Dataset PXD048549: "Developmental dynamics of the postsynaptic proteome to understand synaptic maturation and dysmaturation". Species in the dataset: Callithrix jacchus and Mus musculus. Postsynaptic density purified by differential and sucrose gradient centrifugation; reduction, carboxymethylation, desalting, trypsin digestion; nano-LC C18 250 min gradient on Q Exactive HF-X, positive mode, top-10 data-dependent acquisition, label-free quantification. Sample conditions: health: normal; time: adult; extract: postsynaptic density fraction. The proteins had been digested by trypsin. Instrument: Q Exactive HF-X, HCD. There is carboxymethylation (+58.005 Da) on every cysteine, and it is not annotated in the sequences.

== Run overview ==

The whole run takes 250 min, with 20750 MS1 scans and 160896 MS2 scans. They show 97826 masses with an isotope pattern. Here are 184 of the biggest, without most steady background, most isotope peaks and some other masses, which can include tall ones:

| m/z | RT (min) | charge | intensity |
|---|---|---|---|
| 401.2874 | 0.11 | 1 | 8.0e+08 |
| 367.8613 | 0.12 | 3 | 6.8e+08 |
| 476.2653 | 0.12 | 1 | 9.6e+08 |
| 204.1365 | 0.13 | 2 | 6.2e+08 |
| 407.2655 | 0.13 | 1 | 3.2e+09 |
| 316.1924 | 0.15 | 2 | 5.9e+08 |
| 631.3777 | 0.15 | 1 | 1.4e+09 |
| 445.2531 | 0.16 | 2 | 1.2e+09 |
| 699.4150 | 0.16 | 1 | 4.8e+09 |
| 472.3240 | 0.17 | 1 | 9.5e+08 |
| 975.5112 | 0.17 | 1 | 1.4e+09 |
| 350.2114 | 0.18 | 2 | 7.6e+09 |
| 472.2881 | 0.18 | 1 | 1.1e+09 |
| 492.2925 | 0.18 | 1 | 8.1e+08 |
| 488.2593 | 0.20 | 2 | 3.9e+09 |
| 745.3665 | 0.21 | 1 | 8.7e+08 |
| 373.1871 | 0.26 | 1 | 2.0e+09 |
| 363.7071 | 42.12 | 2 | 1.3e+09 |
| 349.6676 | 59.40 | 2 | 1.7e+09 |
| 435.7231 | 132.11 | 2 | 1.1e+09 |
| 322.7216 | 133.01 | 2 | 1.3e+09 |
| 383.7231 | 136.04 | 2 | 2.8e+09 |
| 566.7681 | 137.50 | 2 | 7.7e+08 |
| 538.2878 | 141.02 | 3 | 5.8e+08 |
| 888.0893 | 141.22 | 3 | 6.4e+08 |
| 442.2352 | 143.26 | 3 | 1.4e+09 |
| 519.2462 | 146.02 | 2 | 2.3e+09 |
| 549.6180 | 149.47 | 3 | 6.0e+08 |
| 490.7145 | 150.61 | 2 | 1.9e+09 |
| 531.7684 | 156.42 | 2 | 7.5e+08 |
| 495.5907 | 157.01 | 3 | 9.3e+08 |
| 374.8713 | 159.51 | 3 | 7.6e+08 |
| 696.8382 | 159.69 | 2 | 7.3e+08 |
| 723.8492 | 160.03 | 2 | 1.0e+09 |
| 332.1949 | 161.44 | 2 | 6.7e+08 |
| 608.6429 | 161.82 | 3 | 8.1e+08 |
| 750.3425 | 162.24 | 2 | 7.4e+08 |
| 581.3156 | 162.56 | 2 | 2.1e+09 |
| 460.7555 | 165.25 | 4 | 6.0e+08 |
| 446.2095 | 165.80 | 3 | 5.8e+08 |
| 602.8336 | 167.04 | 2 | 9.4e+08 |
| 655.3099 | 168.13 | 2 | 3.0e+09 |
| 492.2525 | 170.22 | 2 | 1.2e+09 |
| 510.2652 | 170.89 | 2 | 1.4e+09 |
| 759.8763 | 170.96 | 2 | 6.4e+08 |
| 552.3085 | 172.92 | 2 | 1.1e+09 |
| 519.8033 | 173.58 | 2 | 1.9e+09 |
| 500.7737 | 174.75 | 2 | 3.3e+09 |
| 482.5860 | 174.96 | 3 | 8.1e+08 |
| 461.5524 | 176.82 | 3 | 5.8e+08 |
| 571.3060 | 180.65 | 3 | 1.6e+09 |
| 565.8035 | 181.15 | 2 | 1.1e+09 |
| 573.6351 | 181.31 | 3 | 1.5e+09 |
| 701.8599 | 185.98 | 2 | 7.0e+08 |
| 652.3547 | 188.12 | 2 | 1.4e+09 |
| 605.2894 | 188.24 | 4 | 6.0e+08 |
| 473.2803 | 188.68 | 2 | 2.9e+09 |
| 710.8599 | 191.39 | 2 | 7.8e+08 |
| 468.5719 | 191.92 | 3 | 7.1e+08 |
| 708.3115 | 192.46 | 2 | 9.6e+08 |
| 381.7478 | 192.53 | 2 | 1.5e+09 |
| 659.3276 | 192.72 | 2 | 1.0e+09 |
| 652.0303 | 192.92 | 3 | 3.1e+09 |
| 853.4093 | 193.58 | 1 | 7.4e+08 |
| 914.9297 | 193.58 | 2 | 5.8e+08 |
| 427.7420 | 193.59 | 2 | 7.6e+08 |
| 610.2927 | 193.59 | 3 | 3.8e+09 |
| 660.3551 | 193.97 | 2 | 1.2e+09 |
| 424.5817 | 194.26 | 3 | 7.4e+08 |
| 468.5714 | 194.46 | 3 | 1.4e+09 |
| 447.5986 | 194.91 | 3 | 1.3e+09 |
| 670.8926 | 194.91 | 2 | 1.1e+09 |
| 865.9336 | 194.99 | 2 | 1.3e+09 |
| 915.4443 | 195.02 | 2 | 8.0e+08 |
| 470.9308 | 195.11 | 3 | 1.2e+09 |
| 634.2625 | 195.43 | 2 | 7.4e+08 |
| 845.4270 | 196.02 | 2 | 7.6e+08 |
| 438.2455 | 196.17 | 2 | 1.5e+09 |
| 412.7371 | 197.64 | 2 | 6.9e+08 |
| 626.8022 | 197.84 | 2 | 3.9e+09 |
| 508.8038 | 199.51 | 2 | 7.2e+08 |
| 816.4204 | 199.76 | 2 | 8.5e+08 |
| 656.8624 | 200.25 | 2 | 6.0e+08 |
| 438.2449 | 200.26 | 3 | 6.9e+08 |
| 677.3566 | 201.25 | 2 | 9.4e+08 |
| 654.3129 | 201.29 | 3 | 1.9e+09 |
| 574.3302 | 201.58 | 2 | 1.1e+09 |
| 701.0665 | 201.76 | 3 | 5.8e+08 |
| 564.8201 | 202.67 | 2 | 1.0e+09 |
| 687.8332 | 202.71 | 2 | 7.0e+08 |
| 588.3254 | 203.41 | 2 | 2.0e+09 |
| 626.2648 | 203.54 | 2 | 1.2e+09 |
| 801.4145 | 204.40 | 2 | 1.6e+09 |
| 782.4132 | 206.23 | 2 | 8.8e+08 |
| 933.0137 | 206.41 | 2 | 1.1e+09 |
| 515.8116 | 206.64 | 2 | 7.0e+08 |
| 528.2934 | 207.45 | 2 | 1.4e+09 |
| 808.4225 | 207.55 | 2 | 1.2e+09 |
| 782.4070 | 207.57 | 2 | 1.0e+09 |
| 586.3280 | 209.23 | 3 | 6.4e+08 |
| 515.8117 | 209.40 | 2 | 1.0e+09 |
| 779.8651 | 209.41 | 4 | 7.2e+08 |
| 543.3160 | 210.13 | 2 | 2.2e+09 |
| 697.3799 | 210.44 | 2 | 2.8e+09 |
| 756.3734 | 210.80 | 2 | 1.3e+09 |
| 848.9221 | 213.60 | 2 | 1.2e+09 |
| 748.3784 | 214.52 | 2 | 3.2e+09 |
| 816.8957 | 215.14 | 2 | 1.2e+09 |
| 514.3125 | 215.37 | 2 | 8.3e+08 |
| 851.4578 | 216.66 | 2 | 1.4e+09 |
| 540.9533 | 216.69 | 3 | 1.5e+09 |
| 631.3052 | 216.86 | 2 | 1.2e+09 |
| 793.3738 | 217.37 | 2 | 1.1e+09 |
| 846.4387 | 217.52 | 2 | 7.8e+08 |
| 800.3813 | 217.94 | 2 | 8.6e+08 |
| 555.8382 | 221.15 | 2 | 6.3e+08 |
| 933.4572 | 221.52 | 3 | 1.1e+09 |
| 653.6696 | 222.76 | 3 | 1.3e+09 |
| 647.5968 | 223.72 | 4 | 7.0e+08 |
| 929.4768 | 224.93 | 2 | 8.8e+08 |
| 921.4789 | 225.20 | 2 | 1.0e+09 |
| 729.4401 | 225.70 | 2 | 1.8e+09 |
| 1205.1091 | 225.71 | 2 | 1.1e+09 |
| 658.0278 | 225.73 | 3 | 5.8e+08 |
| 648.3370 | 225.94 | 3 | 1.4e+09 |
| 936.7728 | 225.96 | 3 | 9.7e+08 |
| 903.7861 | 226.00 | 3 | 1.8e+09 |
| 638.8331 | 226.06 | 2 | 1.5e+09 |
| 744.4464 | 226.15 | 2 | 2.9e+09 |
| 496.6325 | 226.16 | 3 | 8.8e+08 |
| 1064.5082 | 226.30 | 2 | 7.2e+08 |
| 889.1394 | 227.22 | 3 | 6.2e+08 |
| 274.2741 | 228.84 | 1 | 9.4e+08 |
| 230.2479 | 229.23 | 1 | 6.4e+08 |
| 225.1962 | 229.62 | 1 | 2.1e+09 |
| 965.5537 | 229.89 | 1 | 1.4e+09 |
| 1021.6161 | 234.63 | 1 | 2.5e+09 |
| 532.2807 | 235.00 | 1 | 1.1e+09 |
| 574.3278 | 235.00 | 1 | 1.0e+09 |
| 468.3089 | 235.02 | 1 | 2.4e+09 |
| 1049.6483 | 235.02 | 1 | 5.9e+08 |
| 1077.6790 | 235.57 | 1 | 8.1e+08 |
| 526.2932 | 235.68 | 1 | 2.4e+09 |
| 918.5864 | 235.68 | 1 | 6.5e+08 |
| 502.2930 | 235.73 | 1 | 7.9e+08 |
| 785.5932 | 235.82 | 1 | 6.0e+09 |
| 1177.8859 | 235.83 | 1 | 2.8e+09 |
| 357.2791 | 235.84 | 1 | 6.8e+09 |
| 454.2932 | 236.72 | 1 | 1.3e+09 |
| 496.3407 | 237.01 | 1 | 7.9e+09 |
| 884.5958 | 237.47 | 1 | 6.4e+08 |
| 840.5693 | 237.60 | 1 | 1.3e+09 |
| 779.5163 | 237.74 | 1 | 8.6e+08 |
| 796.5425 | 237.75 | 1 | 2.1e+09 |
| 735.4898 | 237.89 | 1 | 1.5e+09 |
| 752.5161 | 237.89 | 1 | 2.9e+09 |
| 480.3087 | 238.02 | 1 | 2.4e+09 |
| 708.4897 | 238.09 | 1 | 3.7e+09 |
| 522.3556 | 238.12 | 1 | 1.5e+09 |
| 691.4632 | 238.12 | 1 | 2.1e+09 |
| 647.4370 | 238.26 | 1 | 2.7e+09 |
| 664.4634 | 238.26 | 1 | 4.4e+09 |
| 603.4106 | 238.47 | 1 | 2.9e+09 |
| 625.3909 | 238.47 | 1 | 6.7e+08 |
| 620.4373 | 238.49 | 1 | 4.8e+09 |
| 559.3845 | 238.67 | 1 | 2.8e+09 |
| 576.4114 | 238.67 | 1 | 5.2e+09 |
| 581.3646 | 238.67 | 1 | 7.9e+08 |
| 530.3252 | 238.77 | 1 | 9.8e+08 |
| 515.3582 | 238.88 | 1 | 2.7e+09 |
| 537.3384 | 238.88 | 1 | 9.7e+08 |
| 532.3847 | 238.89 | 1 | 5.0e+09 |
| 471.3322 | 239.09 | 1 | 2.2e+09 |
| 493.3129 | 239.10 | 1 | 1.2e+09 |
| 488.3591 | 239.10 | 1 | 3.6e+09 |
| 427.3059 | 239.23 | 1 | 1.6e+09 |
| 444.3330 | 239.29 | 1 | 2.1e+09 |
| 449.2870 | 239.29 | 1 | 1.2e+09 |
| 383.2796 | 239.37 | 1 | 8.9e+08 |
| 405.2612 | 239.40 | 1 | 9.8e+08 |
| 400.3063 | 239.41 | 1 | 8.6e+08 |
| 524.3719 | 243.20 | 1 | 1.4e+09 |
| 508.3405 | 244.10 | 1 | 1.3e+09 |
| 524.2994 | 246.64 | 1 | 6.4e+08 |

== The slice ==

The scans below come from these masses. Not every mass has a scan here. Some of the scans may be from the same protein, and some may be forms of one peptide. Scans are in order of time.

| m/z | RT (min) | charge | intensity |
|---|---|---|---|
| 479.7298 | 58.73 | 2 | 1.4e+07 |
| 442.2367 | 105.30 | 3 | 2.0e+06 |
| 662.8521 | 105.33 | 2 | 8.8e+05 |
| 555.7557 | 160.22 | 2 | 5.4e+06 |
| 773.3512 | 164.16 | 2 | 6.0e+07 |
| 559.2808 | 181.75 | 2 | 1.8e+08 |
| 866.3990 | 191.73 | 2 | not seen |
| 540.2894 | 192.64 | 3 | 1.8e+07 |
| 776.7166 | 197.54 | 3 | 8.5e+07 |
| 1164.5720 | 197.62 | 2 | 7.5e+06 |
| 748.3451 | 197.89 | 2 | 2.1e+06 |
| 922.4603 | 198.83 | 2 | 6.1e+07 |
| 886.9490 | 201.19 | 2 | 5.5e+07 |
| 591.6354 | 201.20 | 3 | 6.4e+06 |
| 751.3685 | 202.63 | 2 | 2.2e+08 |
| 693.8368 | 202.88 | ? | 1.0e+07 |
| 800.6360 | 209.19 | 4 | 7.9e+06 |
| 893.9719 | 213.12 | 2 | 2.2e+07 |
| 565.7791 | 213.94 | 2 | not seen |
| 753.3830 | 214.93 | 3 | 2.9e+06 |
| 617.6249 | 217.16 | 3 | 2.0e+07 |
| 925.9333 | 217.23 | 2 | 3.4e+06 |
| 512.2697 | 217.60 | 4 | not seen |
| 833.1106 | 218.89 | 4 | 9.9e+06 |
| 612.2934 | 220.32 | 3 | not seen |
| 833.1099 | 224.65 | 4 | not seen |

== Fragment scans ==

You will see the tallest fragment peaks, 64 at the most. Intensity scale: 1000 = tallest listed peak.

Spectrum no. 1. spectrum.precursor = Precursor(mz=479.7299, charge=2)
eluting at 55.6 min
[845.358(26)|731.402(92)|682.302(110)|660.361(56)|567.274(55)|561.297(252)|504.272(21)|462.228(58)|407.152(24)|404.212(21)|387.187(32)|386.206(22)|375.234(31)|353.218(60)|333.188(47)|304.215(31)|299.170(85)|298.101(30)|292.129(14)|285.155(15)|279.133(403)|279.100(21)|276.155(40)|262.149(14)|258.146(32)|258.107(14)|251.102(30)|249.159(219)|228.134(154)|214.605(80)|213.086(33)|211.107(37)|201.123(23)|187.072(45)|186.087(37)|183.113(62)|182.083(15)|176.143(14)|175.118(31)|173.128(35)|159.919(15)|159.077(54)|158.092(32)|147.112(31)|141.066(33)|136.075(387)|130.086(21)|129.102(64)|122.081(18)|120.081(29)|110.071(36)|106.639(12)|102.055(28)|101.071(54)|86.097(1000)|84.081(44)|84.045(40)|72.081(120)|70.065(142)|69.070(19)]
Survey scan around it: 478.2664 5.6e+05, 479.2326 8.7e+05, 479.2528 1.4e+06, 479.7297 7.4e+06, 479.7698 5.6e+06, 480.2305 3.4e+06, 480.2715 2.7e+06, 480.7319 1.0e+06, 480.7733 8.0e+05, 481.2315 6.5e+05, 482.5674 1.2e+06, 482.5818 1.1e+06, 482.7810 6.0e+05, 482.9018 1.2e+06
Ion assignments: 147.112 is y1; 276.155 is y2; 404.212 is y3; 567.274 is y4; 682.302 is y5; 845.358 is y6; 129.102 is y1-18; 130.086 is y1-17; 258.146 is y2-18; 386.206 is y3-18; 387.187 is y3-17; 249.159 is a2; 258.107 is internal-QE; 292.129 is internal-YQ; 407.152 is internal-DYQ; 84.045 is imm E-18; 84.081 is imm K-17; 86.097 is imm L/I; 101.071 is imm Q; 102.055 is imm E; 136.075 is imm Y
Peptide candidates:
#1 LYDYQEK, probability 95%

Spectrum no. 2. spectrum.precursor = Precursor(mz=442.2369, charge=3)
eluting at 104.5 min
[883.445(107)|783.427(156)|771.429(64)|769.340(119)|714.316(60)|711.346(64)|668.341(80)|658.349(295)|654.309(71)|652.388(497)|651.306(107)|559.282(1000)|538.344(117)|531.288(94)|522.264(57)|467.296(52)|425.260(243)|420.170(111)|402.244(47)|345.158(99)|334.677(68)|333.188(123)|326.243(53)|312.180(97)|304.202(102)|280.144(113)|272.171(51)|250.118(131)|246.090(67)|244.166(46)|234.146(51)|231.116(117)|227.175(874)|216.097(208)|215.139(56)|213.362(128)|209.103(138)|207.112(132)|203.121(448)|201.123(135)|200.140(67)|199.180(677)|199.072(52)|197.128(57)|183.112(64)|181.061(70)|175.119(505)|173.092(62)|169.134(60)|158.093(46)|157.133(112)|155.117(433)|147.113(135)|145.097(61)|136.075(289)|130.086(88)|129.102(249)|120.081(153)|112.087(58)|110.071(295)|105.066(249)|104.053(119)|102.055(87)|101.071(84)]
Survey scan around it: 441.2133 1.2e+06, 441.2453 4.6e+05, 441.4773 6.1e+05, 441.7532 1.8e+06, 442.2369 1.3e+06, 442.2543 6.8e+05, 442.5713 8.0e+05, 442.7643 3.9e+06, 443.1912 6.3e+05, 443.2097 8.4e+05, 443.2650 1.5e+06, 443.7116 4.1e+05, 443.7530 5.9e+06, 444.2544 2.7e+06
Ion assignments: 175.119 is y1; 402.244 is y3; 531.288 is y4; 668.341 is y5; 334.677 is y5^2; 883.445 is y8; 216.097 is b2; 158.093 is y1-17; 199.072 is b2-17; 101.071 is imm Q; 102.055 is imm E; 110.071 is imm H; 112.087 is imm R-17
Peptide candidates:
#1 SQLLGSAHEVQR, probability 90%

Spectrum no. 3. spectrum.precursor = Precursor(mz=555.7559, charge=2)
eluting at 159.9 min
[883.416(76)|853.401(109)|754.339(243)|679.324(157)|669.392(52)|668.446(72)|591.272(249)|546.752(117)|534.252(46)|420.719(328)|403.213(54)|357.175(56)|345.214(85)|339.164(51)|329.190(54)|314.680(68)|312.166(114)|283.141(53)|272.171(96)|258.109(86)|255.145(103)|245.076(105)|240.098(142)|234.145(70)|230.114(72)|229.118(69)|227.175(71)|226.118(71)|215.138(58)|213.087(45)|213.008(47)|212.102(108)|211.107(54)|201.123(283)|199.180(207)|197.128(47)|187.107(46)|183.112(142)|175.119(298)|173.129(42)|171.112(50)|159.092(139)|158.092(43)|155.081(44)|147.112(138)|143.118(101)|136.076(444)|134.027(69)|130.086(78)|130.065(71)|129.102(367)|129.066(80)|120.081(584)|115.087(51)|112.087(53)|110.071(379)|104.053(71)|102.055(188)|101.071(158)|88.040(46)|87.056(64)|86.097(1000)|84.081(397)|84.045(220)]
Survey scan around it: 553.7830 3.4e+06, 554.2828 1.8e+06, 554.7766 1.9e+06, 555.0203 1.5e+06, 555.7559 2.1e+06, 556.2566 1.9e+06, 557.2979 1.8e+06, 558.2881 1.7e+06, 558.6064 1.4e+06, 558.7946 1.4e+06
Ion assignments: 175.119 is y1; 272.171 is y2; 403.213 is y3; 534.252 is y4; 591.272 is y5; 754.339 is y6; 853.401 is y7; 258.109 is b2; 357.175 is b3; 158.092 is y1-17; 255.145 is y2-17; 240.098 is b2-18; 339.164 is b3-18; 101.071 is a1; 230.114 is a2; 546.752 is precursor-18^2; 84.045 is imm E-18; 102.055 is imm E; 104.053 is imm M; 112.087 is imm R-17; 136.076 is imm Y
Peptide candidates:
#1 QEVYGMMPR, probability 99%

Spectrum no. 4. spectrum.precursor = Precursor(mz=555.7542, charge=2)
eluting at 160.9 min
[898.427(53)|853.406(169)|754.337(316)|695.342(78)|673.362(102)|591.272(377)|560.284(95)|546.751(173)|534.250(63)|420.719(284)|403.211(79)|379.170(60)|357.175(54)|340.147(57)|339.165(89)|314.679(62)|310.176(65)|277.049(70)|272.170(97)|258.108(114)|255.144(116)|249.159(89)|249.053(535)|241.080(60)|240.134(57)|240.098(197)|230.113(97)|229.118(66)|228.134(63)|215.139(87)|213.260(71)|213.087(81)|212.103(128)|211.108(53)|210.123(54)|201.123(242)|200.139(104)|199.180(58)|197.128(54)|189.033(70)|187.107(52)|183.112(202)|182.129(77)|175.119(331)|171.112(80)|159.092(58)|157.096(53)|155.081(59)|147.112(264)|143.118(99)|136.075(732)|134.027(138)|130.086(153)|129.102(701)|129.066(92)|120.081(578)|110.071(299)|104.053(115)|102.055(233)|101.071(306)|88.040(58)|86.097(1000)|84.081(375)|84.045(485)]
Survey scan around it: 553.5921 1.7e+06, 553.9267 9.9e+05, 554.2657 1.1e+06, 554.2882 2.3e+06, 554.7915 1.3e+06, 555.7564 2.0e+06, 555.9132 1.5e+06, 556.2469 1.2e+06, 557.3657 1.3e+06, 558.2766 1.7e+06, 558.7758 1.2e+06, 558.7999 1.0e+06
The same precursor as scan 3. Shared peaks include that scan's b3, y1, y2, y3, y4, y5, y6 and y7.
Ion assignments: 175.119 is y1; 272.170 is y2; 403.211 is y3; 534.250 is y4; 591.272 is y5; 754.337 is y6; 853.406 is y7; 258.108 is b2; 357.175 is b3; 255.144 is y2-17; 240.098 is b2-18; 241.080 is b2-17; 339.165 is b3-18; 340.147 is b3-17; 101.071 is a1; 230.113 is a2; 546.751 is precursor-18^2; 84.045 is imm E-18; 102.055 is imm E; 104.053 is imm M; 136.075 is imm Y
Peptide candidates:
#1 QEVYGMMPR, probability 99%

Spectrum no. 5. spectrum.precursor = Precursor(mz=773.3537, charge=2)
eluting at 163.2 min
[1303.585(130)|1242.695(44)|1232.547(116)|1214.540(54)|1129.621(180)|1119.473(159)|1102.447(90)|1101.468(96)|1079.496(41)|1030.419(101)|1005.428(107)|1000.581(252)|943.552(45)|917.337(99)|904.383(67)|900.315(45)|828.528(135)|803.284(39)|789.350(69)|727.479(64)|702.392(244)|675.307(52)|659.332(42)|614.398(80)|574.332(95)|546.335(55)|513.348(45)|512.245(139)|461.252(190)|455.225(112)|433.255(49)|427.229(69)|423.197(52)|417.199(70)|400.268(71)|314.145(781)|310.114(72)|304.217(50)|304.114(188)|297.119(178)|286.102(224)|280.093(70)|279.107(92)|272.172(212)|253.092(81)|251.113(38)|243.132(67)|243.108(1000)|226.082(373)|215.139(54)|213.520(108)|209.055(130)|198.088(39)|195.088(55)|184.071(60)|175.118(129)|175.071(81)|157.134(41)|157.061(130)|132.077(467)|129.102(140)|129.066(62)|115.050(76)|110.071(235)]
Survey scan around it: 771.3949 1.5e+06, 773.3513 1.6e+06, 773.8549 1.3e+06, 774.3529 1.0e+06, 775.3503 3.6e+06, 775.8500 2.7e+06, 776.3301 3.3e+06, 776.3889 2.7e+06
Ion assignments: 455.225 is y4; 512.245 is y5; 675.307 is y6; 789.350 is y7; 904.383 is y8; 1005.428 is y9; 1119.473 is y10; 1232.547 is y11; 1303.585 is y12; 243.108 is b2; 314.145 is b3; 427.229 is b4; 1101.468 is y10-18; 1102.447 is y10-17; 1214.540 is y11-18; 226.082 is b2-17; 297.119 is b3-17; 195.088 is internal-GH; 253.092 is internal-HD; 310.114 is internal-GHD; 423.197 is internal-GHDL; 110.071 is imm H
Peptide candidates:
#1 NQALNTDNYGHDLA, probability 99%

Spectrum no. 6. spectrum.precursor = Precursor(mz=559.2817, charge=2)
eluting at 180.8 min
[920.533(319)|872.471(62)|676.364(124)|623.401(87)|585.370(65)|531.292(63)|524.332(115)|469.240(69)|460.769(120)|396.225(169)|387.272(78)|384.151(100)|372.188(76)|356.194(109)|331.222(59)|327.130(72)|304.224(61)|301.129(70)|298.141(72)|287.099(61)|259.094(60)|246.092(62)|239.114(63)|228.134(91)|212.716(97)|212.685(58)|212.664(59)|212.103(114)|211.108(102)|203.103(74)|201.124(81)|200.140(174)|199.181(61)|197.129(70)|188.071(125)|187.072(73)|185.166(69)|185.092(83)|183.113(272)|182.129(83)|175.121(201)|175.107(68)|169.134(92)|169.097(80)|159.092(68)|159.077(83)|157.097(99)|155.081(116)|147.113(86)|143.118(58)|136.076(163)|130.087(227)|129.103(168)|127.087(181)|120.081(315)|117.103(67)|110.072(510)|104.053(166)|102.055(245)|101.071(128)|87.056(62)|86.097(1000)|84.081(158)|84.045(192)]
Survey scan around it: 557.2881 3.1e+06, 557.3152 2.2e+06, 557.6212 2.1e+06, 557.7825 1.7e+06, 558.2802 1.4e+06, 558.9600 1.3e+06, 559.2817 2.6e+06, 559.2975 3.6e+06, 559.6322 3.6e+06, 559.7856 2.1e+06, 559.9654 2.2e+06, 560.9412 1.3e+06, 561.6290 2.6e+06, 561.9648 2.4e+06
Ion assignments: none
Peptide candidates: none found

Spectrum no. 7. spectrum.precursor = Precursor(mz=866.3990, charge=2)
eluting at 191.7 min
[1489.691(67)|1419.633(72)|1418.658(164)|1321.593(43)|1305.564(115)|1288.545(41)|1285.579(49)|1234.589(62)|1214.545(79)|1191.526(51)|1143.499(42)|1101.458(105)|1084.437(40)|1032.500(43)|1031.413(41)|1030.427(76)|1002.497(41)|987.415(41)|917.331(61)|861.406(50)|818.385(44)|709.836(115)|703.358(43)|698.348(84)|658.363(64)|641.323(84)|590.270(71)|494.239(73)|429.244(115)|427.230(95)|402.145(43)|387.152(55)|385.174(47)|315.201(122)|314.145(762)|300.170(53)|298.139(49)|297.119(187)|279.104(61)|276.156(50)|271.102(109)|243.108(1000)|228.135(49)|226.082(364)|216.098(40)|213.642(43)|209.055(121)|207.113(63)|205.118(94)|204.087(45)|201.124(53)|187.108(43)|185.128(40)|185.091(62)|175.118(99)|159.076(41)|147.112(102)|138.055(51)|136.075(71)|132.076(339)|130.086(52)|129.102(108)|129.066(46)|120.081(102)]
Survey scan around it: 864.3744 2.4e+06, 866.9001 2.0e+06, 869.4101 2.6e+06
Compared with scan 5, the neutral mass is about 186.09 Da heavier. Recurring here: scan 5's b2, b3 and b4. Moved by the same mass: that scan's y4 to 641.323 (y6 here), y5 to 698.348 (y7 here), y6 to 861.406 (y8 here), y9 to 1191.526 (y11 here), y10 to 1305.564 (y12 here).
Ion assignments: 205.118 is y2; 276.156 is y3; 641.323 is y6; 698.348 is y7; 861.406 is y8; 1191.526 is y11; 1305.564 is y12; 1418.658 is y13; 709.836 is y13^2; 1489.691 is y14; 243.108 is b2; 314.145 is b3; 427.230 is b4; 187.108 is y2-18; 1288.545 is y12-17; 226.082 is b2-17; 297.119 is b3-17; 159.076 is internal-AS; 185.128 is internal-AL; 216.098 is internal-NT; 228.135 is internal-LN; 136.075 is imm Y
Peptide candidates:
#1 NQALNTDNYGHDLASV, probability 99%

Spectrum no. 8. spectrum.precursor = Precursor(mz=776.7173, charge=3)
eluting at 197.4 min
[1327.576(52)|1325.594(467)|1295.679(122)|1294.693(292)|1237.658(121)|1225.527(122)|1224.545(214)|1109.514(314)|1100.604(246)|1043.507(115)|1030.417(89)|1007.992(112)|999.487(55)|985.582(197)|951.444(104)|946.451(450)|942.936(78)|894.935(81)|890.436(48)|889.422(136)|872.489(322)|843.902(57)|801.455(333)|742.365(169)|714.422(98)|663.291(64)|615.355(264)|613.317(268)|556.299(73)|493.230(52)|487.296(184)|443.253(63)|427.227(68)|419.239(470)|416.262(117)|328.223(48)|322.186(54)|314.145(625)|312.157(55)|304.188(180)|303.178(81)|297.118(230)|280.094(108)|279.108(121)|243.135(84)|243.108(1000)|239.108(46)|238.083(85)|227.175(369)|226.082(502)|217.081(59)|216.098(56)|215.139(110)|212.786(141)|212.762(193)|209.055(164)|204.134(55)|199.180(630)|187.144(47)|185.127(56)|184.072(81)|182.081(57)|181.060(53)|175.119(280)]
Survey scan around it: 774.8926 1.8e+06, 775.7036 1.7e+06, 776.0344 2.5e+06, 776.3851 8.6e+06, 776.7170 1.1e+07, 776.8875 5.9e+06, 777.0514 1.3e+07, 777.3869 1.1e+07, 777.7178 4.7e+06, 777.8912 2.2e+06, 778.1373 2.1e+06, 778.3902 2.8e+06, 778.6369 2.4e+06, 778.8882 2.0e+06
Against scan 7, the neutral mass is about 596.35 Da heavier. Shared peaks include that scan's b2, b3 and b4. Moved by the same mass, divided by the ion's charge: that scan's y2 to 801.455 (y7 here), y3 to 872.489 (y8 here), y6 to 1237.658 (y11 here), y7 to 1294.693 (y12 here), y13^2 to 1007.992 (y18^2 here).
Ion assignments: 175.119 is y1; 303.178 is y2; 416.262 is y3; 487.296 is y4; 615.355 is y5; 714.422 is y6; 801.455 is y7; 872.489 is y8; 985.582 is y9; 1100.604 is y10; 1237.658 is y11; 1294.693 is y12; 843.902 is y15^2; 951.444 is y17^2; 1007.992 is y18^2; 1043.507 is y19^2; 243.108 is b2; 314.145 is b3; 427.227 is b4; 942.936 is y17-17^2; 999.487 is y18-17^2; 226.082 is b2-17; 297.118 is b3-17; 663.291 is b12-18^2; 185.127 is internal-AL; 216.098 is internal-NT; 217.081 is internal-TD
Peptide candidates:
#1 NQALNTDNYGHDLASVQALQR, probability 99%
Likely co-fragmented peptide: ILTDYGFEGHPFR, 2+, precursor 776.38. Ions: 227.175 is b2; 322.186 is y2; 328.223 is b3; 419.239 is y3; 556.299 is y4; 613.317 is y5; 889.422 is y7; 946.451 is y8; 1109.514 is y9; 1224.545 is y10; 1325.594 is y11

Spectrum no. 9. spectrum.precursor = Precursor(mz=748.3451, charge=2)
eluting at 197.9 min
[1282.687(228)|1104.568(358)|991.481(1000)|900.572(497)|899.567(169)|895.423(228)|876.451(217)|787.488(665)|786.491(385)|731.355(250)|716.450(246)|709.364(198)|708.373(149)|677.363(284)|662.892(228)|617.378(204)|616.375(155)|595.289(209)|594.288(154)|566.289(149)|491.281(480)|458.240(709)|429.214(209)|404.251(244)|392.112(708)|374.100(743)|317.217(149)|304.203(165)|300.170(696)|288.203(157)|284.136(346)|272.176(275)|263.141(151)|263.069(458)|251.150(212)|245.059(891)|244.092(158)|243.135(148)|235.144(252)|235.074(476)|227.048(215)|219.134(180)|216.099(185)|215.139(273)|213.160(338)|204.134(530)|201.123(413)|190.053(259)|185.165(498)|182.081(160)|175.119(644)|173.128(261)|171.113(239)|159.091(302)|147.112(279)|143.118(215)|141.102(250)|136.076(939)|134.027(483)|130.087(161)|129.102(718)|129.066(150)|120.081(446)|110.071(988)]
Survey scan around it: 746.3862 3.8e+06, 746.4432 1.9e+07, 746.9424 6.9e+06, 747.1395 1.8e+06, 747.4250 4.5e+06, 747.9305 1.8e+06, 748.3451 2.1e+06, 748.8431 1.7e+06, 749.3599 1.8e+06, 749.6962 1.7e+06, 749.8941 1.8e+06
Ion assignments: 147.112 is y1; 204.134 is y2; 317.217 is y3; 404.251 is y4; 491.281 is y5; 677.363 is y6; 876.451 is y8; 991.481 is y9; 1104.568 is y10; 263.069 is b2; 392.112 is b3; 129.102 is y1-18; 130.087 is y1-17; 245.059 is b2-18; 374.100 is b3-18; 134.027 is a1; 235.074 is a2; 159.091 is imm W
Peptide candidates:
#1 CTELN[Deamidated]QAWSSLGK, probability 98%

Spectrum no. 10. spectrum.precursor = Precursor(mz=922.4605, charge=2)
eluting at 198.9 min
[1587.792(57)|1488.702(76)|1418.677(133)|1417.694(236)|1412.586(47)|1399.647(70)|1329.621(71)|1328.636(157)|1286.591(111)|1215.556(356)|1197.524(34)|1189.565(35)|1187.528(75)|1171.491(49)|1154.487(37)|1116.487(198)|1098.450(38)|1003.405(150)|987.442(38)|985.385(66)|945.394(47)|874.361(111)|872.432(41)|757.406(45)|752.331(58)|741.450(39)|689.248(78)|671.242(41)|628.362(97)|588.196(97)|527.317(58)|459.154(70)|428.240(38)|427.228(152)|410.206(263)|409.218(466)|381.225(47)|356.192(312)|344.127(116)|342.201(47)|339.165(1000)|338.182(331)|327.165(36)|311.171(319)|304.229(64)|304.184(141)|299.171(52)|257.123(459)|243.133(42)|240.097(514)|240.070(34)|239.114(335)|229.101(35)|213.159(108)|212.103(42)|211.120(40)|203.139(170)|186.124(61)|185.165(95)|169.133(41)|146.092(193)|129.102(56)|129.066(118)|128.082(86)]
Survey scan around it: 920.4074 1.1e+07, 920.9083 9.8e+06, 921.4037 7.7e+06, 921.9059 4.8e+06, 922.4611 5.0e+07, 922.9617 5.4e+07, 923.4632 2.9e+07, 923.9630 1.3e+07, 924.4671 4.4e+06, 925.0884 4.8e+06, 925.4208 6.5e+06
Ion assignments: 203.139 is y2; 1417.694 is y13; 1488.702 is y14; 1587.792 is y15; 257.123 is b2; 356.192 is b3; 427.228 is b4; 239.114 is b2-18; 240.097 is b2-17; 338.182 is b3-18; 339.165 is b3-17; 409.218 is b4-18; 410.206 is b4-17; 752.331 is b7-18; 1098.450 is b10-17; 1154.487 is b11-18; 1412.586 is b13-17; 185.165 is internal-LV-28; 186.124 is internal-GK; 213.159 is internal-LV; 229.101 is internal-PM; 243.133 is internal-EL; 299.171 is internal-QVA; 342.201 is internal-ELV; 344.127 is internal-PMD; 459.154 is internal-PMDD; 588.196 is internal-PMDDE; 689.248 is internal-PMDDET
Peptide candidates:
#1 QQVAPMDDETGKELVLA, probability 85%

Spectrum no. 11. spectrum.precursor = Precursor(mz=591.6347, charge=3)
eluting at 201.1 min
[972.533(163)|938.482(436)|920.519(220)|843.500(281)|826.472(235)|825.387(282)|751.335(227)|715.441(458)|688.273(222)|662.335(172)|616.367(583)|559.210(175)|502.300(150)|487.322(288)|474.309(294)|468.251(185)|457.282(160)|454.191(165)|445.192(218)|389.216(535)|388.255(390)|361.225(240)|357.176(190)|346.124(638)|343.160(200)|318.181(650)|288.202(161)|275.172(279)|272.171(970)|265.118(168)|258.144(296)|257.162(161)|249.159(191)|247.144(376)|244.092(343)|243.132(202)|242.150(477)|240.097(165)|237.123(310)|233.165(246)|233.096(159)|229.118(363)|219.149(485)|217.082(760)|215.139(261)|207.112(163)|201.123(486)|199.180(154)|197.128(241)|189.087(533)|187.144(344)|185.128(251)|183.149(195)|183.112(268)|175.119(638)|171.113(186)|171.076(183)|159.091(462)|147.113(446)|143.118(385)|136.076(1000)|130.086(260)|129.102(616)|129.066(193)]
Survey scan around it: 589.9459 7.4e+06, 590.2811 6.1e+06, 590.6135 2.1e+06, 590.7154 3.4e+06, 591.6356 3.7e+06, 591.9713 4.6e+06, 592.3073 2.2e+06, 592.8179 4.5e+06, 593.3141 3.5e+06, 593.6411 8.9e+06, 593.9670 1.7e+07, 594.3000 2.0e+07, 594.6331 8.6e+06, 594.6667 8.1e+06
Ion assignments: 147.113 is y1; 275.172 is y2; 388.255 is y3; 487.322 is y4; 616.367 is y5; 715.441 is y6; 843.500 is y7; 972.533 is y8; 217.082 is b2; 346.124 is b3; 445.192 is b4; 688.273 is b7; 129.102 is y1-18; 130.086 is y1-17; 257.162 is y2-18; 258.144 is y2-17; 826.472 is y7-17; 189.087 is a2; 244.092 is internal-GAD; 343.160 is internal-VGAD; 357.176 is internal-EQV
Peptide candidates:
#1 SEEVGADLEQVEVLQK, probability 99%

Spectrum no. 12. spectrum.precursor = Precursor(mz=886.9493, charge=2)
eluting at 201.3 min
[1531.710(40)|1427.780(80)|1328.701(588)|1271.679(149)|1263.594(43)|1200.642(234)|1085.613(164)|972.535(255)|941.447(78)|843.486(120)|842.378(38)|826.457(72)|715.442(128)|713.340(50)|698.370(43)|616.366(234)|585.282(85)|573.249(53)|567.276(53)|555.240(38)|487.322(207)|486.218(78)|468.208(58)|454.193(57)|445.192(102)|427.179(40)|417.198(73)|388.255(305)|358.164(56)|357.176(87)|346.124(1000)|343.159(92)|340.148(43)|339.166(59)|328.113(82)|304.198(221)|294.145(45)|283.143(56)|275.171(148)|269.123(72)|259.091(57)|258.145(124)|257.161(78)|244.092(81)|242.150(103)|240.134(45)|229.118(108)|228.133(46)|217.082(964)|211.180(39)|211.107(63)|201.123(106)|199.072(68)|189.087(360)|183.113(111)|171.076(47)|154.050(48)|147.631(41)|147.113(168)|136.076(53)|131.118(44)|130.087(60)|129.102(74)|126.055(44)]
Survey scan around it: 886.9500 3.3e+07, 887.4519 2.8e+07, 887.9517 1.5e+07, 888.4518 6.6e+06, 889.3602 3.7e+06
The same neutral mass as scan 11, at another charge and at about the same time. Shared peaks include that scan's b4, y1, y2, y3, y4, y5, y7 and y8.
Ion assignments: 147.113 is y1; 275.171 is y2; 388.255 is y3; 487.322 is y4; 616.366 is y5; 843.486 is y7; 972.535 is y8; 1085.613 is y9; 1200.642 is y10; 1271.679 is y11; 1328.701 is y12; 1427.780 is y13; 217.082 is b2; 346.124 is b3; 445.192 is b4; 573.249 is b6; 129.102 is y1-18; 130.087 is y1-17; 257.161 is y2-18; 258.145 is y2-17; 826.457 is y7-17; 199.072 is b2-18; 328.113 is b3-18; 427.179 is b4-18; 555.240 is b6-18; 189.087 is a2; 417.198 is a4; 201.123 is internal-EV-28; 211.107 is internal-EV-18; 228.133 is internal-QV; 229.118 is internal-EV; 242.150 is internal-LQ; 244.092 is internal-GAD; 259.091 is internal-EE; 339.166 is internal-EQV-18; 343.159 is internal-VGAD; 357.176 is internal-EQV; 486.218 is internal-DLEQ
Peptide candidates:
#1 SEEVGADLEQVEVLQK, probability 99%

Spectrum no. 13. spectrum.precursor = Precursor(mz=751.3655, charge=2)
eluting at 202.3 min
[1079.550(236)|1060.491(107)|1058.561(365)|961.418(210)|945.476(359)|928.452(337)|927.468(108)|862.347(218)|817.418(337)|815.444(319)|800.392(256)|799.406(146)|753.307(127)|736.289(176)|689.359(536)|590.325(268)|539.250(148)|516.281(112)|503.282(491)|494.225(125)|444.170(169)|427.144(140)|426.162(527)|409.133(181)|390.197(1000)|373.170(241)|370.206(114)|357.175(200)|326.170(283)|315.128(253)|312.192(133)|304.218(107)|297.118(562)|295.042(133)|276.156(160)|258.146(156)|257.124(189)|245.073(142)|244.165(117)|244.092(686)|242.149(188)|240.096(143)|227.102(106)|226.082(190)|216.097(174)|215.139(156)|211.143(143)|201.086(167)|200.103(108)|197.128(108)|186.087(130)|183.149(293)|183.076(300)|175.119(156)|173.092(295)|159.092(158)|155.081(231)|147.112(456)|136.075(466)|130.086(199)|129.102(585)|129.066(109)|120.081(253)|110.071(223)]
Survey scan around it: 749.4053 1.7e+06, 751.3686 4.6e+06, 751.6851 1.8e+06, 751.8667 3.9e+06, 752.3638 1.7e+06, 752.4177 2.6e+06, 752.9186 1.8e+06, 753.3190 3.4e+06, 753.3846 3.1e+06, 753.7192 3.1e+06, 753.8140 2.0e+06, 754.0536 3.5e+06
Ion assignments: 147.112 is y1; 276.156 is y2; 390.197 is y3; 503.282 is y4; 689.359 is y5; 817.418 is y6; 945.476 is y7; 1058.561 is y8; 201.086 is b2; 315.128 is b3; 444.170 is b4; 129.102 is y1-18; 130.086 is y1-17; 258.146 is y2-18; 373.170 is y3-17; 799.406 is y6-18; 800.392 is y6-17; 927.468 is y7-18; 928.452 is y7-17; 183.076 is b2-18; 297.118 is b3-18; 426.162 is b4-18; 427.144 is b4-17; 539.250 is b5-18; 173.092 is a2; 186.087 is internal-AN; 216.097 is internal-NE-28; 226.082 is internal-NE-18; 242.149 is internal-LQ; 244.092 is internal-NE; 257.124 is internal-QQ; 357.175 is internal-NEL; 370.206 is internal-LQQ; 159.092 is imm W
Peptide candidates:
#1 EANELQQWINEK, probability 99%

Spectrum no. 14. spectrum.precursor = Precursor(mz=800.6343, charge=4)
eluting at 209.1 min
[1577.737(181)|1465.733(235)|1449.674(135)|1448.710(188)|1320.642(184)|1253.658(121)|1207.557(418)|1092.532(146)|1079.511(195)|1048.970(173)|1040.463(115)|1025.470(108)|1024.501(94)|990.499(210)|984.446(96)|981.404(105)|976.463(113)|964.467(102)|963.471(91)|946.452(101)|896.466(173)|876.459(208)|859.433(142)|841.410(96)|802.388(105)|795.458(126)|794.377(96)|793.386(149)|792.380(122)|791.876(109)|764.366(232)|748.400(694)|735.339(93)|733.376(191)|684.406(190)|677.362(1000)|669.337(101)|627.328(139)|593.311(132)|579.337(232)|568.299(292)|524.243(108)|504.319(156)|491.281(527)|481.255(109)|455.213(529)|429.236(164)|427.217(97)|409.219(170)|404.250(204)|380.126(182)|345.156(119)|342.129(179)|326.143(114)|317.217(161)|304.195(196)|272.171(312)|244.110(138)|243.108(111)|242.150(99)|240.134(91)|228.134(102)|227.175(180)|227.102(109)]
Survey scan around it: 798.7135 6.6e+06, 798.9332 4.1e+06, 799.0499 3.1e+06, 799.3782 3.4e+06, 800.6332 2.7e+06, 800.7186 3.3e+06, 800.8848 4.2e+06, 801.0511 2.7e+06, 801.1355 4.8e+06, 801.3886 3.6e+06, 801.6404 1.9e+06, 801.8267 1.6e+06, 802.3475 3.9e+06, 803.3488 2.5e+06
Against scan 9, the neutral mass is about 1703.83 Da heavier. Shared peaks include that scan's y3, y4, y5, y6 and y8.
Ion assignments: 317.217 is y3; 404.250 is y4; 491.281 is y5; 677.362 is y6; 748.400 is y7; 876.459 is y8; 990.499 is y9; 227.175 is b2; 1092.532 is b10; 1207.557 is b11; 1320.642 is b12; 1448.710 is b13; 1577.737 is b14; 984.446 is b17^2; 1048.970 is b18^2; 859.433 is y8-17; 946.452 is b9-17; 1040.463 is b18-17^2; 227.102 is internal-PE; 228.134 is internal-LN; 242.150 is internal-IQ; 243.108 is internal-NQ; 345.156 is internal-AWS
Peptide candidates:
#1 LIQSHPESAEDLQEKCTELNQAWSSLGK, probability 99%

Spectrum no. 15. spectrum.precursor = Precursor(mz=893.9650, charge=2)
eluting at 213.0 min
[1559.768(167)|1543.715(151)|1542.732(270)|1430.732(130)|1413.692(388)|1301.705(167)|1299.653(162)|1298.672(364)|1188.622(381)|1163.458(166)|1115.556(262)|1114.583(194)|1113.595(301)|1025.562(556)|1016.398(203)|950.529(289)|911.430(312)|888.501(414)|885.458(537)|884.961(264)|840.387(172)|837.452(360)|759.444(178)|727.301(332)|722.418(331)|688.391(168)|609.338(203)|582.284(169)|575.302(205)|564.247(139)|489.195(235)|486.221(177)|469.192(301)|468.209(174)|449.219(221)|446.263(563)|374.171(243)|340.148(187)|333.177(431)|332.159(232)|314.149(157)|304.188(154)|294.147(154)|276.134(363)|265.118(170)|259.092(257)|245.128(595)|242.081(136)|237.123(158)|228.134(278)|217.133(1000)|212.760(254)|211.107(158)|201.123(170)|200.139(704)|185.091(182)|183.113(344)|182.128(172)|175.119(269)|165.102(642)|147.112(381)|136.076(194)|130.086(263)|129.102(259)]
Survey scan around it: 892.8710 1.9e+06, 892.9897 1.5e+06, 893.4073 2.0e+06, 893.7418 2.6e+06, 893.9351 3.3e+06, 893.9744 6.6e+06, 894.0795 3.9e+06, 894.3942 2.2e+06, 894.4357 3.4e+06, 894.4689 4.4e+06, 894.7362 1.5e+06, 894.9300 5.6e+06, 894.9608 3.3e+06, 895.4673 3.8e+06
Ion assignments: 147.112 is y1; 333.177 is y3; 446.263 is y4; 575.302 is y5; 688.391 is y6; 888.501 is y8; 1025.562 is y9; 1188.622 is y10; 1301.705 is y11; 228.134 is b2; 486.221 is b4; 129.102 is y1-18; 130.086 is y1-17; 211.107 is b2-17; 340.148 is b3-17; 468.209 is b4-18; 469.192 is b4-17; 200.139 is a2; 884.961 is precursor-18^2; 885.458 is precursor-17^2; 136.076 is imm Y
Peptide candidates:
#1 QVEELYHSLLELGEK, probability 99%

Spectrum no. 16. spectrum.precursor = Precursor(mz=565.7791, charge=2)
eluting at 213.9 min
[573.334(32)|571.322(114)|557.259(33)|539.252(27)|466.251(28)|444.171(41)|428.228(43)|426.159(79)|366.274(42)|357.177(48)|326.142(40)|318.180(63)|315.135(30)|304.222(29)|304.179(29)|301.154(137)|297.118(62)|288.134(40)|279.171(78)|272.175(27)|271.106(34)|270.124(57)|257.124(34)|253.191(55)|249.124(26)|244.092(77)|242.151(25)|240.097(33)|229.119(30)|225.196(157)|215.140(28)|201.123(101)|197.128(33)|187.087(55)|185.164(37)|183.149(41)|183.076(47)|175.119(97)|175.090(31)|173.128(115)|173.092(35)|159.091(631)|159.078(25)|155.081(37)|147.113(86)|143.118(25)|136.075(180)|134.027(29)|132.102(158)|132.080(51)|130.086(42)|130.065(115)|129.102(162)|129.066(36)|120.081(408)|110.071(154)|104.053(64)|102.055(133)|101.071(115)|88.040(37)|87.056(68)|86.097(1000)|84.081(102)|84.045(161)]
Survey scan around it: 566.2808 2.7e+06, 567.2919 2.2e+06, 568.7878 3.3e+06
Against scan 13, this peptide measures about 371.17 Da lighter. The peaks in common include scan 13's b3 and b4. Moved by the same mass: that scan's y5 to 318.180 (y2 here).
Ion assignments: 132.102 is y1; 318.180 is y2; 315.135 is b3; 444.171 is b4; 557.259 is b5; 428.228 is y3-18; 183.076 is b2-18; 297.118 is b3-18; 426.159 is b4-18; 539.252 is b5-18; 102.055 is a1; 173.092 is a2; 357.177 is internal-NEL; 84.045 is imm E-18; 86.097 is imm L/I; 87.056 is imm N; 101.071 is imm Q; 159.091 is imm W
Peptide candidates:
#1 EANELQQWI, probability 70%

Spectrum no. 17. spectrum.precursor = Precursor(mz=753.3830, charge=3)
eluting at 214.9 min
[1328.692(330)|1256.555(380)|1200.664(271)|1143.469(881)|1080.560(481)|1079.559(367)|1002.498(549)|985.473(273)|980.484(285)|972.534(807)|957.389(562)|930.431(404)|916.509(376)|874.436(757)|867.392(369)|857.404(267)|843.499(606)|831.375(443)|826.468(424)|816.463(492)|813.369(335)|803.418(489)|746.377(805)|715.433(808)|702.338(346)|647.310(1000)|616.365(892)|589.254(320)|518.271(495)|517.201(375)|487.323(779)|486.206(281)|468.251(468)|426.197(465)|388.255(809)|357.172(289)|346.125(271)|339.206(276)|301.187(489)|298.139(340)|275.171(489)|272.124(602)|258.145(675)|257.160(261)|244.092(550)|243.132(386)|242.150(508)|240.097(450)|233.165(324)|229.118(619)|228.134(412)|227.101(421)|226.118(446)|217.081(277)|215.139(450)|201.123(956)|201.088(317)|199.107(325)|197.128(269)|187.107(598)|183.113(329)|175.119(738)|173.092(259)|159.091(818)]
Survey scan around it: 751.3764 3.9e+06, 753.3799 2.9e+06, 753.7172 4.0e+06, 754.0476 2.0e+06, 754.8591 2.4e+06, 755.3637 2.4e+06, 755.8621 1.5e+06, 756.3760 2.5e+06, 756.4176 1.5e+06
Compared with scan 12, the neutral mass is about 485.24 Da heavier. Shared peaks include scan 12's y2, y3, y4, y5, y7, y8, y10 and y12. Shifted by that mass: scan 12's b2 to 702.338 (b7 here), b3 to 831.375 (b8 here), b4 to 930.431 (b9 here).
Ion assignments: 275.171 is y2; 388.255 is y3; 487.323 is y4; 616.365 is y5; 715.433 is y6; 843.499 is y7; 972.534 is y8; 1200.664 is y10; 1328.692 is y12; 201.088 is b2; 272.124 is b3; 702.338 is b7; 831.375 is b8; 930.431 is b9; 257.160 is y2-18; 258.145 is y2-17; 826.468 is y7-17; 468.251 is b5-18; 813.369 is b8-18; 173.092 is a2; 228.134 is internal-VGA; 244.092 is internal-GAD; 346.125 is internal-SEE
Peptide candidates:
#1 EAALTSEEVGADLEQVEVLQK, probability 99%
Likely co-fragmented peptide: DTYHPLDDWIQQVETNQR, 3+, precursor 753.35. Ions: 175.119 is y1; 217.081 is b2; 517.201 is b4; 518.271 is y4; 647.310 is y5; 746.377 is y6; 874.436 is y7; 957.389 is b8; 1002.498 is y8; 1143.469 is b9; 1256.555 is b10

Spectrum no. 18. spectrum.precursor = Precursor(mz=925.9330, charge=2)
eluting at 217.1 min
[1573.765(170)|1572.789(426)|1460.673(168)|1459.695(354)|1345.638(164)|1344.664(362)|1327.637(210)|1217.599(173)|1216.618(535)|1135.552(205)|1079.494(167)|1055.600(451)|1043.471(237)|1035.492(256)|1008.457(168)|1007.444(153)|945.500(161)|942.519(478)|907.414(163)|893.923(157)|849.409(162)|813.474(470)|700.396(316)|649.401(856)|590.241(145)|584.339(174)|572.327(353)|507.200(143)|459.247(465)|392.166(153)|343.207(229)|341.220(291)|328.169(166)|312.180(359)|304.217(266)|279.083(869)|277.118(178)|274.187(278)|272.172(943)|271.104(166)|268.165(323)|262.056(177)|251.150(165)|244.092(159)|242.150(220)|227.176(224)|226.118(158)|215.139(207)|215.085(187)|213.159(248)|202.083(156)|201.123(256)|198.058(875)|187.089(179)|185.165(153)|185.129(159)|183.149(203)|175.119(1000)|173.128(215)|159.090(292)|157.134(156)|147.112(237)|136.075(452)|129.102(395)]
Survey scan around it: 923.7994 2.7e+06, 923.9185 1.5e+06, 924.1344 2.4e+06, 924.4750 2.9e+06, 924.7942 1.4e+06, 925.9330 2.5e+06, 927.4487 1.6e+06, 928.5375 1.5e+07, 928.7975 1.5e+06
Ion assignments: 175.119 is y1; 312.180 is y2; 459.247 is y3; 572.327 is y4; 700.396 is y5; 813.474 is y6; 942.519 is y7; 1055.600 is y8; 1216.618 is y9; 1344.664 is y10; 1459.695 is y11; 1572.789 is y12; 279.083 is b2; 392.166 is b3; 507.200 is b4; 1327.637 is y10-17; 215.085 is b2-64; 328.169 is b3-64
Peptide candidates:
#1 MM[Oxidation]LDQCLELQLFHR, probability 80%
#2 M[Oxidation]MLDQCLELQLFHR, probability 20%
Too few site-determining ions to place the modification firmly.

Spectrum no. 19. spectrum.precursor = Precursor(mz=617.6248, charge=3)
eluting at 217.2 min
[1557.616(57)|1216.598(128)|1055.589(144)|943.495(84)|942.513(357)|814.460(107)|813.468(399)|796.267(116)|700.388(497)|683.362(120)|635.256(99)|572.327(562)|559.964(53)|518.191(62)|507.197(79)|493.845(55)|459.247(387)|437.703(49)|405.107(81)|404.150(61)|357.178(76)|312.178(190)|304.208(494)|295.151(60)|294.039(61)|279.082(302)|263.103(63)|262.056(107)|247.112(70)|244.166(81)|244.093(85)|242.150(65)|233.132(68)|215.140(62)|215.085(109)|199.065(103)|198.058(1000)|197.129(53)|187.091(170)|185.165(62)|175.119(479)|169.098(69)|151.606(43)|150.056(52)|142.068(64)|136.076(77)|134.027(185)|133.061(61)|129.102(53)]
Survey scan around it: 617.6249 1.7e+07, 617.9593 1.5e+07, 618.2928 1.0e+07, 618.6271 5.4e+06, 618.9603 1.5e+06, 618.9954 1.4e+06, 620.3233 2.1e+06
Ion assignments: 175.119 is y1; 312.178 is y2; 459.247 is y3; 572.327 is y4; 700.388 is y5; 813.468 is y6; 942.513 is y7; 1055.589 is y8; 1216.598 is y9; 279.082 is b2; 507.197 is b4; 635.256 is b5; 796.267 is b6; 295.151 is y2-17; 683.362 is y5-17; 215.085 is b2-64; 242.150 is internal-LQ; 244.093 is internal-DQ; 357.178 is internal-LDQ; 404.150 is internal-CLE; 405.107 is internal-DQC; 518.191 is internal-LDQC
Peptide candidates:
#1 MM[Oxidation]LDQCLELQLFHR, probability 60%
#2 M[Oxidation]MLDQCLELQLFHR, probability 40%
Too few site-determining ions to place the modification firmly.

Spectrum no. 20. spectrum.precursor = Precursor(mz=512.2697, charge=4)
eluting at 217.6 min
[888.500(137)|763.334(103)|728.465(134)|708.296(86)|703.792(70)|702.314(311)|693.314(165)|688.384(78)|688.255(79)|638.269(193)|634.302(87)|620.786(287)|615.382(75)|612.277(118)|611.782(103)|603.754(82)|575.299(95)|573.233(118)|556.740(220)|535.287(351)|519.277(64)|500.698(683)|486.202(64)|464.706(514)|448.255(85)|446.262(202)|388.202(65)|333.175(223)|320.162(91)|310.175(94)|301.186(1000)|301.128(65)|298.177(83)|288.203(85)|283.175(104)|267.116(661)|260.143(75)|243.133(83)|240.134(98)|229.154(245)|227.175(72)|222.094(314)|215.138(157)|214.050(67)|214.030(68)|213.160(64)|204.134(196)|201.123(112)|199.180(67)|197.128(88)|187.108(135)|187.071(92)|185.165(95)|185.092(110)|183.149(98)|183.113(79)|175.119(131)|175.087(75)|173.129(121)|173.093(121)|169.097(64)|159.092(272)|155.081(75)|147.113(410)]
Against scan 15, the neutral mass is about 259.13 Da heavier. Recurring here: scan 15's y1, y3, y4, y5, y6 and y8.
Ion assignments: 147.113 is y1; 333.175 is y3; 446.262 is y4; 575.299 is y5; 688.384 is y6; 888.500 is y8; 260.143 is b2; 388.202 is b3
Peptide candidates:
#1 MKQVEELYHSLLELGEK, probability 90%

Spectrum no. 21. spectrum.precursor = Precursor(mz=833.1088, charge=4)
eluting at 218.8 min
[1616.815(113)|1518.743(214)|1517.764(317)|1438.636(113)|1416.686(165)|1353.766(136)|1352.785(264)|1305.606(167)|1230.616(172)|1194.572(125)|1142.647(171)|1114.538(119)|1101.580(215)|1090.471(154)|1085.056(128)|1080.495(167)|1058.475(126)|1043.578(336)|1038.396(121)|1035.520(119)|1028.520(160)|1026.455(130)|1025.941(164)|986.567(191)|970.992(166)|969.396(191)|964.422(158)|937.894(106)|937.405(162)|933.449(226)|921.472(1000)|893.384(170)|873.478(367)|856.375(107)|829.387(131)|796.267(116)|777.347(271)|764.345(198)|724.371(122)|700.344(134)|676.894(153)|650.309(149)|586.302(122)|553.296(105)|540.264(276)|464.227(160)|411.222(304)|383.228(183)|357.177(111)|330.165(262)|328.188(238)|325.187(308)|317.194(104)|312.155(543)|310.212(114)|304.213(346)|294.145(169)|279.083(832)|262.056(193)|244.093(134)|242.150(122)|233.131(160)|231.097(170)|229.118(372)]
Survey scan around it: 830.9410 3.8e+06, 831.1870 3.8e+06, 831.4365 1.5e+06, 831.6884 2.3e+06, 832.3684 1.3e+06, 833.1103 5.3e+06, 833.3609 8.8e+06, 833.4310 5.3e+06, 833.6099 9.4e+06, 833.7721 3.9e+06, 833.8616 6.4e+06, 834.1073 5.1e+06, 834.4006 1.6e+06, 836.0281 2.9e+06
Ion assignments: 317.194 is y3; 464.227 is y4; 650.309 is y5; 764.345 is y6; 893.384 is y7; 964.422 is y8; 969.396 is y15^2; 1025.941 is y16^2; 279.083 is b2; 796.267 is b6; 1038.396 is b8; 829.387 is y7-64; 937.405 is y15-64^2
Peptide candidates:
#1 MM[Oxidation]LDQCLELQLFHRDCEQAENWM[Oxidation]AAR, probability 75%
#2 M[Oxidation]MLDQCLELQLFHRDCEQAENWM[Oxidation]AAR, probability 15%
Too few site-determining ions to place the modification firmly.

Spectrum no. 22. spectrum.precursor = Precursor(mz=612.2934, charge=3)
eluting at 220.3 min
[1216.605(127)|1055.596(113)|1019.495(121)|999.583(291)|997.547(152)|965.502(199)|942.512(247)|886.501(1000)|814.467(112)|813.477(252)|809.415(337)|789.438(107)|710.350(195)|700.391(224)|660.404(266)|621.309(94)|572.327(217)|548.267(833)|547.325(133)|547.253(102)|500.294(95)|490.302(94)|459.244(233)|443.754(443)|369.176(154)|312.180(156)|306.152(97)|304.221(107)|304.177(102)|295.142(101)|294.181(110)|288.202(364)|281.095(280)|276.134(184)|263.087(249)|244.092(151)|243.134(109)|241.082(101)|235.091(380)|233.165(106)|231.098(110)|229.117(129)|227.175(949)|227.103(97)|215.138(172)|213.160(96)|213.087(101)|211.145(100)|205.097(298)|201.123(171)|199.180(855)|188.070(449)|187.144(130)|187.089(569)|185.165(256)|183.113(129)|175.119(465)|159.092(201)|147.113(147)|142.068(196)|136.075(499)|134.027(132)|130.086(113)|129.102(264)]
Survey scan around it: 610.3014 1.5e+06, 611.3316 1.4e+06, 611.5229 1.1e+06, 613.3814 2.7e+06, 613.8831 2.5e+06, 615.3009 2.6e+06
Ion assignments: 175.119 is y1; 312.180 is y2; 459.244 is y3; 572.327 is y4; 700.391 is y5; 813.477 is y6; 942.512 is y7; 1055.596 is y8; 1216.605 is y9; 263.087 is b2; 235.091 is a2
Peptide candidates:
#1 MMLDQCLELQLFHR, probability 99%

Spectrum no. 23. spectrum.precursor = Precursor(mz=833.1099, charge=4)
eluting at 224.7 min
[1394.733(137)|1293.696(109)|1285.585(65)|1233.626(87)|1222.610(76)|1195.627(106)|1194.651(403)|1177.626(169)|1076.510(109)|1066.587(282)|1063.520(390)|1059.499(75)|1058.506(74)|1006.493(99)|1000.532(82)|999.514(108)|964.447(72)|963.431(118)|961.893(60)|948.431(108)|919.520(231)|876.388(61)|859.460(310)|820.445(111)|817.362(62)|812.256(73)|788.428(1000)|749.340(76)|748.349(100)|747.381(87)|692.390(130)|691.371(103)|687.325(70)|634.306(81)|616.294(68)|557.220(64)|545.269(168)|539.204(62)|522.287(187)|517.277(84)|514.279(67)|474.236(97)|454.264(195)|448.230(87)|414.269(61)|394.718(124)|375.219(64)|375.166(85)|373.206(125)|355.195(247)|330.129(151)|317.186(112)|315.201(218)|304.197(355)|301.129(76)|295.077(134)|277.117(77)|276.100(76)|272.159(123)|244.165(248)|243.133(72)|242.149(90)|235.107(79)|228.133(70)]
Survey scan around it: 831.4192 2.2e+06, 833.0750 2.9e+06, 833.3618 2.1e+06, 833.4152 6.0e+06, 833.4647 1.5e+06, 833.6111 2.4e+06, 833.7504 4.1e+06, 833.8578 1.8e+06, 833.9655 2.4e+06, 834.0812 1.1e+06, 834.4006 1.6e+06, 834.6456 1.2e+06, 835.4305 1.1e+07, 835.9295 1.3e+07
Ion assignments: 317.186 is y3; 448.230 is y4; 634.306 is y5; 748.349 is y6; 948.431 is y8; 295.077 is b2; 812.256 is b6
Peptide candidates:
#1 M[Oxidation]M[Oxidation]LDQCLELQLFHRDCEQAENWMAAR, probability 90%

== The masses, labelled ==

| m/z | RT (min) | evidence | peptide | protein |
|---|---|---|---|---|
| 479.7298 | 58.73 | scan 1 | LYDYQEK | SPTAN1 |
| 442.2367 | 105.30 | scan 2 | SQLLGSAHEVQR | SPTAN1 |
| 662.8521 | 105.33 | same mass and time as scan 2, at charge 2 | SQLLGSAHEVQR | SPTAN1 |
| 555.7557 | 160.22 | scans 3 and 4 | QEVYGMMPR | SPTAN1 |
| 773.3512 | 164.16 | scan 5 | NQALNTDNYGHDLA | SPTAN1 |
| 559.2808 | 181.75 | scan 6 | unlabelled | - |
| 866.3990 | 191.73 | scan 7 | NQALNTDNYGHDLASV | SPTAN1 |
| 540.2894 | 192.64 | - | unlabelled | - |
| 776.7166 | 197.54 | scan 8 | NQALNTDNYGHDLASVQALQR | SPTAN1 |
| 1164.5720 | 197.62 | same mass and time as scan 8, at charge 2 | NQALNTDNYGHDLASVQALQR | SPTAN1 |
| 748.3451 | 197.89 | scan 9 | CTELN[Deamidated]QAWSSLGK | SPTAN1 |
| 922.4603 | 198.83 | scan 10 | QQVAPMDDETGKELVLA | SPTAN1 |
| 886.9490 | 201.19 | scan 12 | SEEVGADLEQVEVLQK | SPTAN1 |
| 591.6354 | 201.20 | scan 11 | SEEVGADLEQVEVLQK | SPTAN1 |
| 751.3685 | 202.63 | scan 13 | EANELQQWINEK | SPTAN1 |
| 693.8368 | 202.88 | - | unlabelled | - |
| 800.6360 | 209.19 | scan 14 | LIQSHPESAEDLQEKCTELNQAWSSLGK | SPTAN1 |
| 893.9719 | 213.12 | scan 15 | QVEELYHSLLELGEK | SPTAN1 |
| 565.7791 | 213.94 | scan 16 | EANELQQWI (uncertain) | SPTAN1, if the peptide is right |
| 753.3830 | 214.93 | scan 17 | EAALTSEEVGADLEQVEVLQK | SPTAN1 |
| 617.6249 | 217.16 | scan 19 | MM[Oxidation]LDQCLELQLFHR (site uncertain) | SPTAN1 |
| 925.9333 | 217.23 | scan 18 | MM[Oxidation]LDQCLELQLFHR (site uncertain) | SPTAN1 |
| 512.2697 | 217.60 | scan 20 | MKQVEELYHSLLELGEK | SPTAN1 |
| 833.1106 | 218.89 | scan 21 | MM[Oxidation]LDQCLELQLFHRDCEQAENWM[Oxidation]AAR (site uncertain) | SPTAN1 |
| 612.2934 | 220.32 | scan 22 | MMLDQCLELQLFHR | SPTAN1 |
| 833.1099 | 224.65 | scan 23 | M[Oxidation]M[Oxidation]LDQCLELQLFHRDCEQAENWMAAR | SPTAN1 |

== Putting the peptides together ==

- Scans 1, 2, 3, 4, 5, 7, 8, 9, 10, 11, 12, 13, 14, 15, 17, 18, 19, 20, 21, 22 and 23: 16 peptides of Spectrin alpha chain, non-erythrocytic 1 (SPTAN1, U3CBW2). These scans cover residues 958-981, 1066-1082, 1099-1131, 1173-1181, 1226-1237, 1253-1273, 1299-1326 and 1439-1464 of its 2477 residues. Scan 16 may belong here too.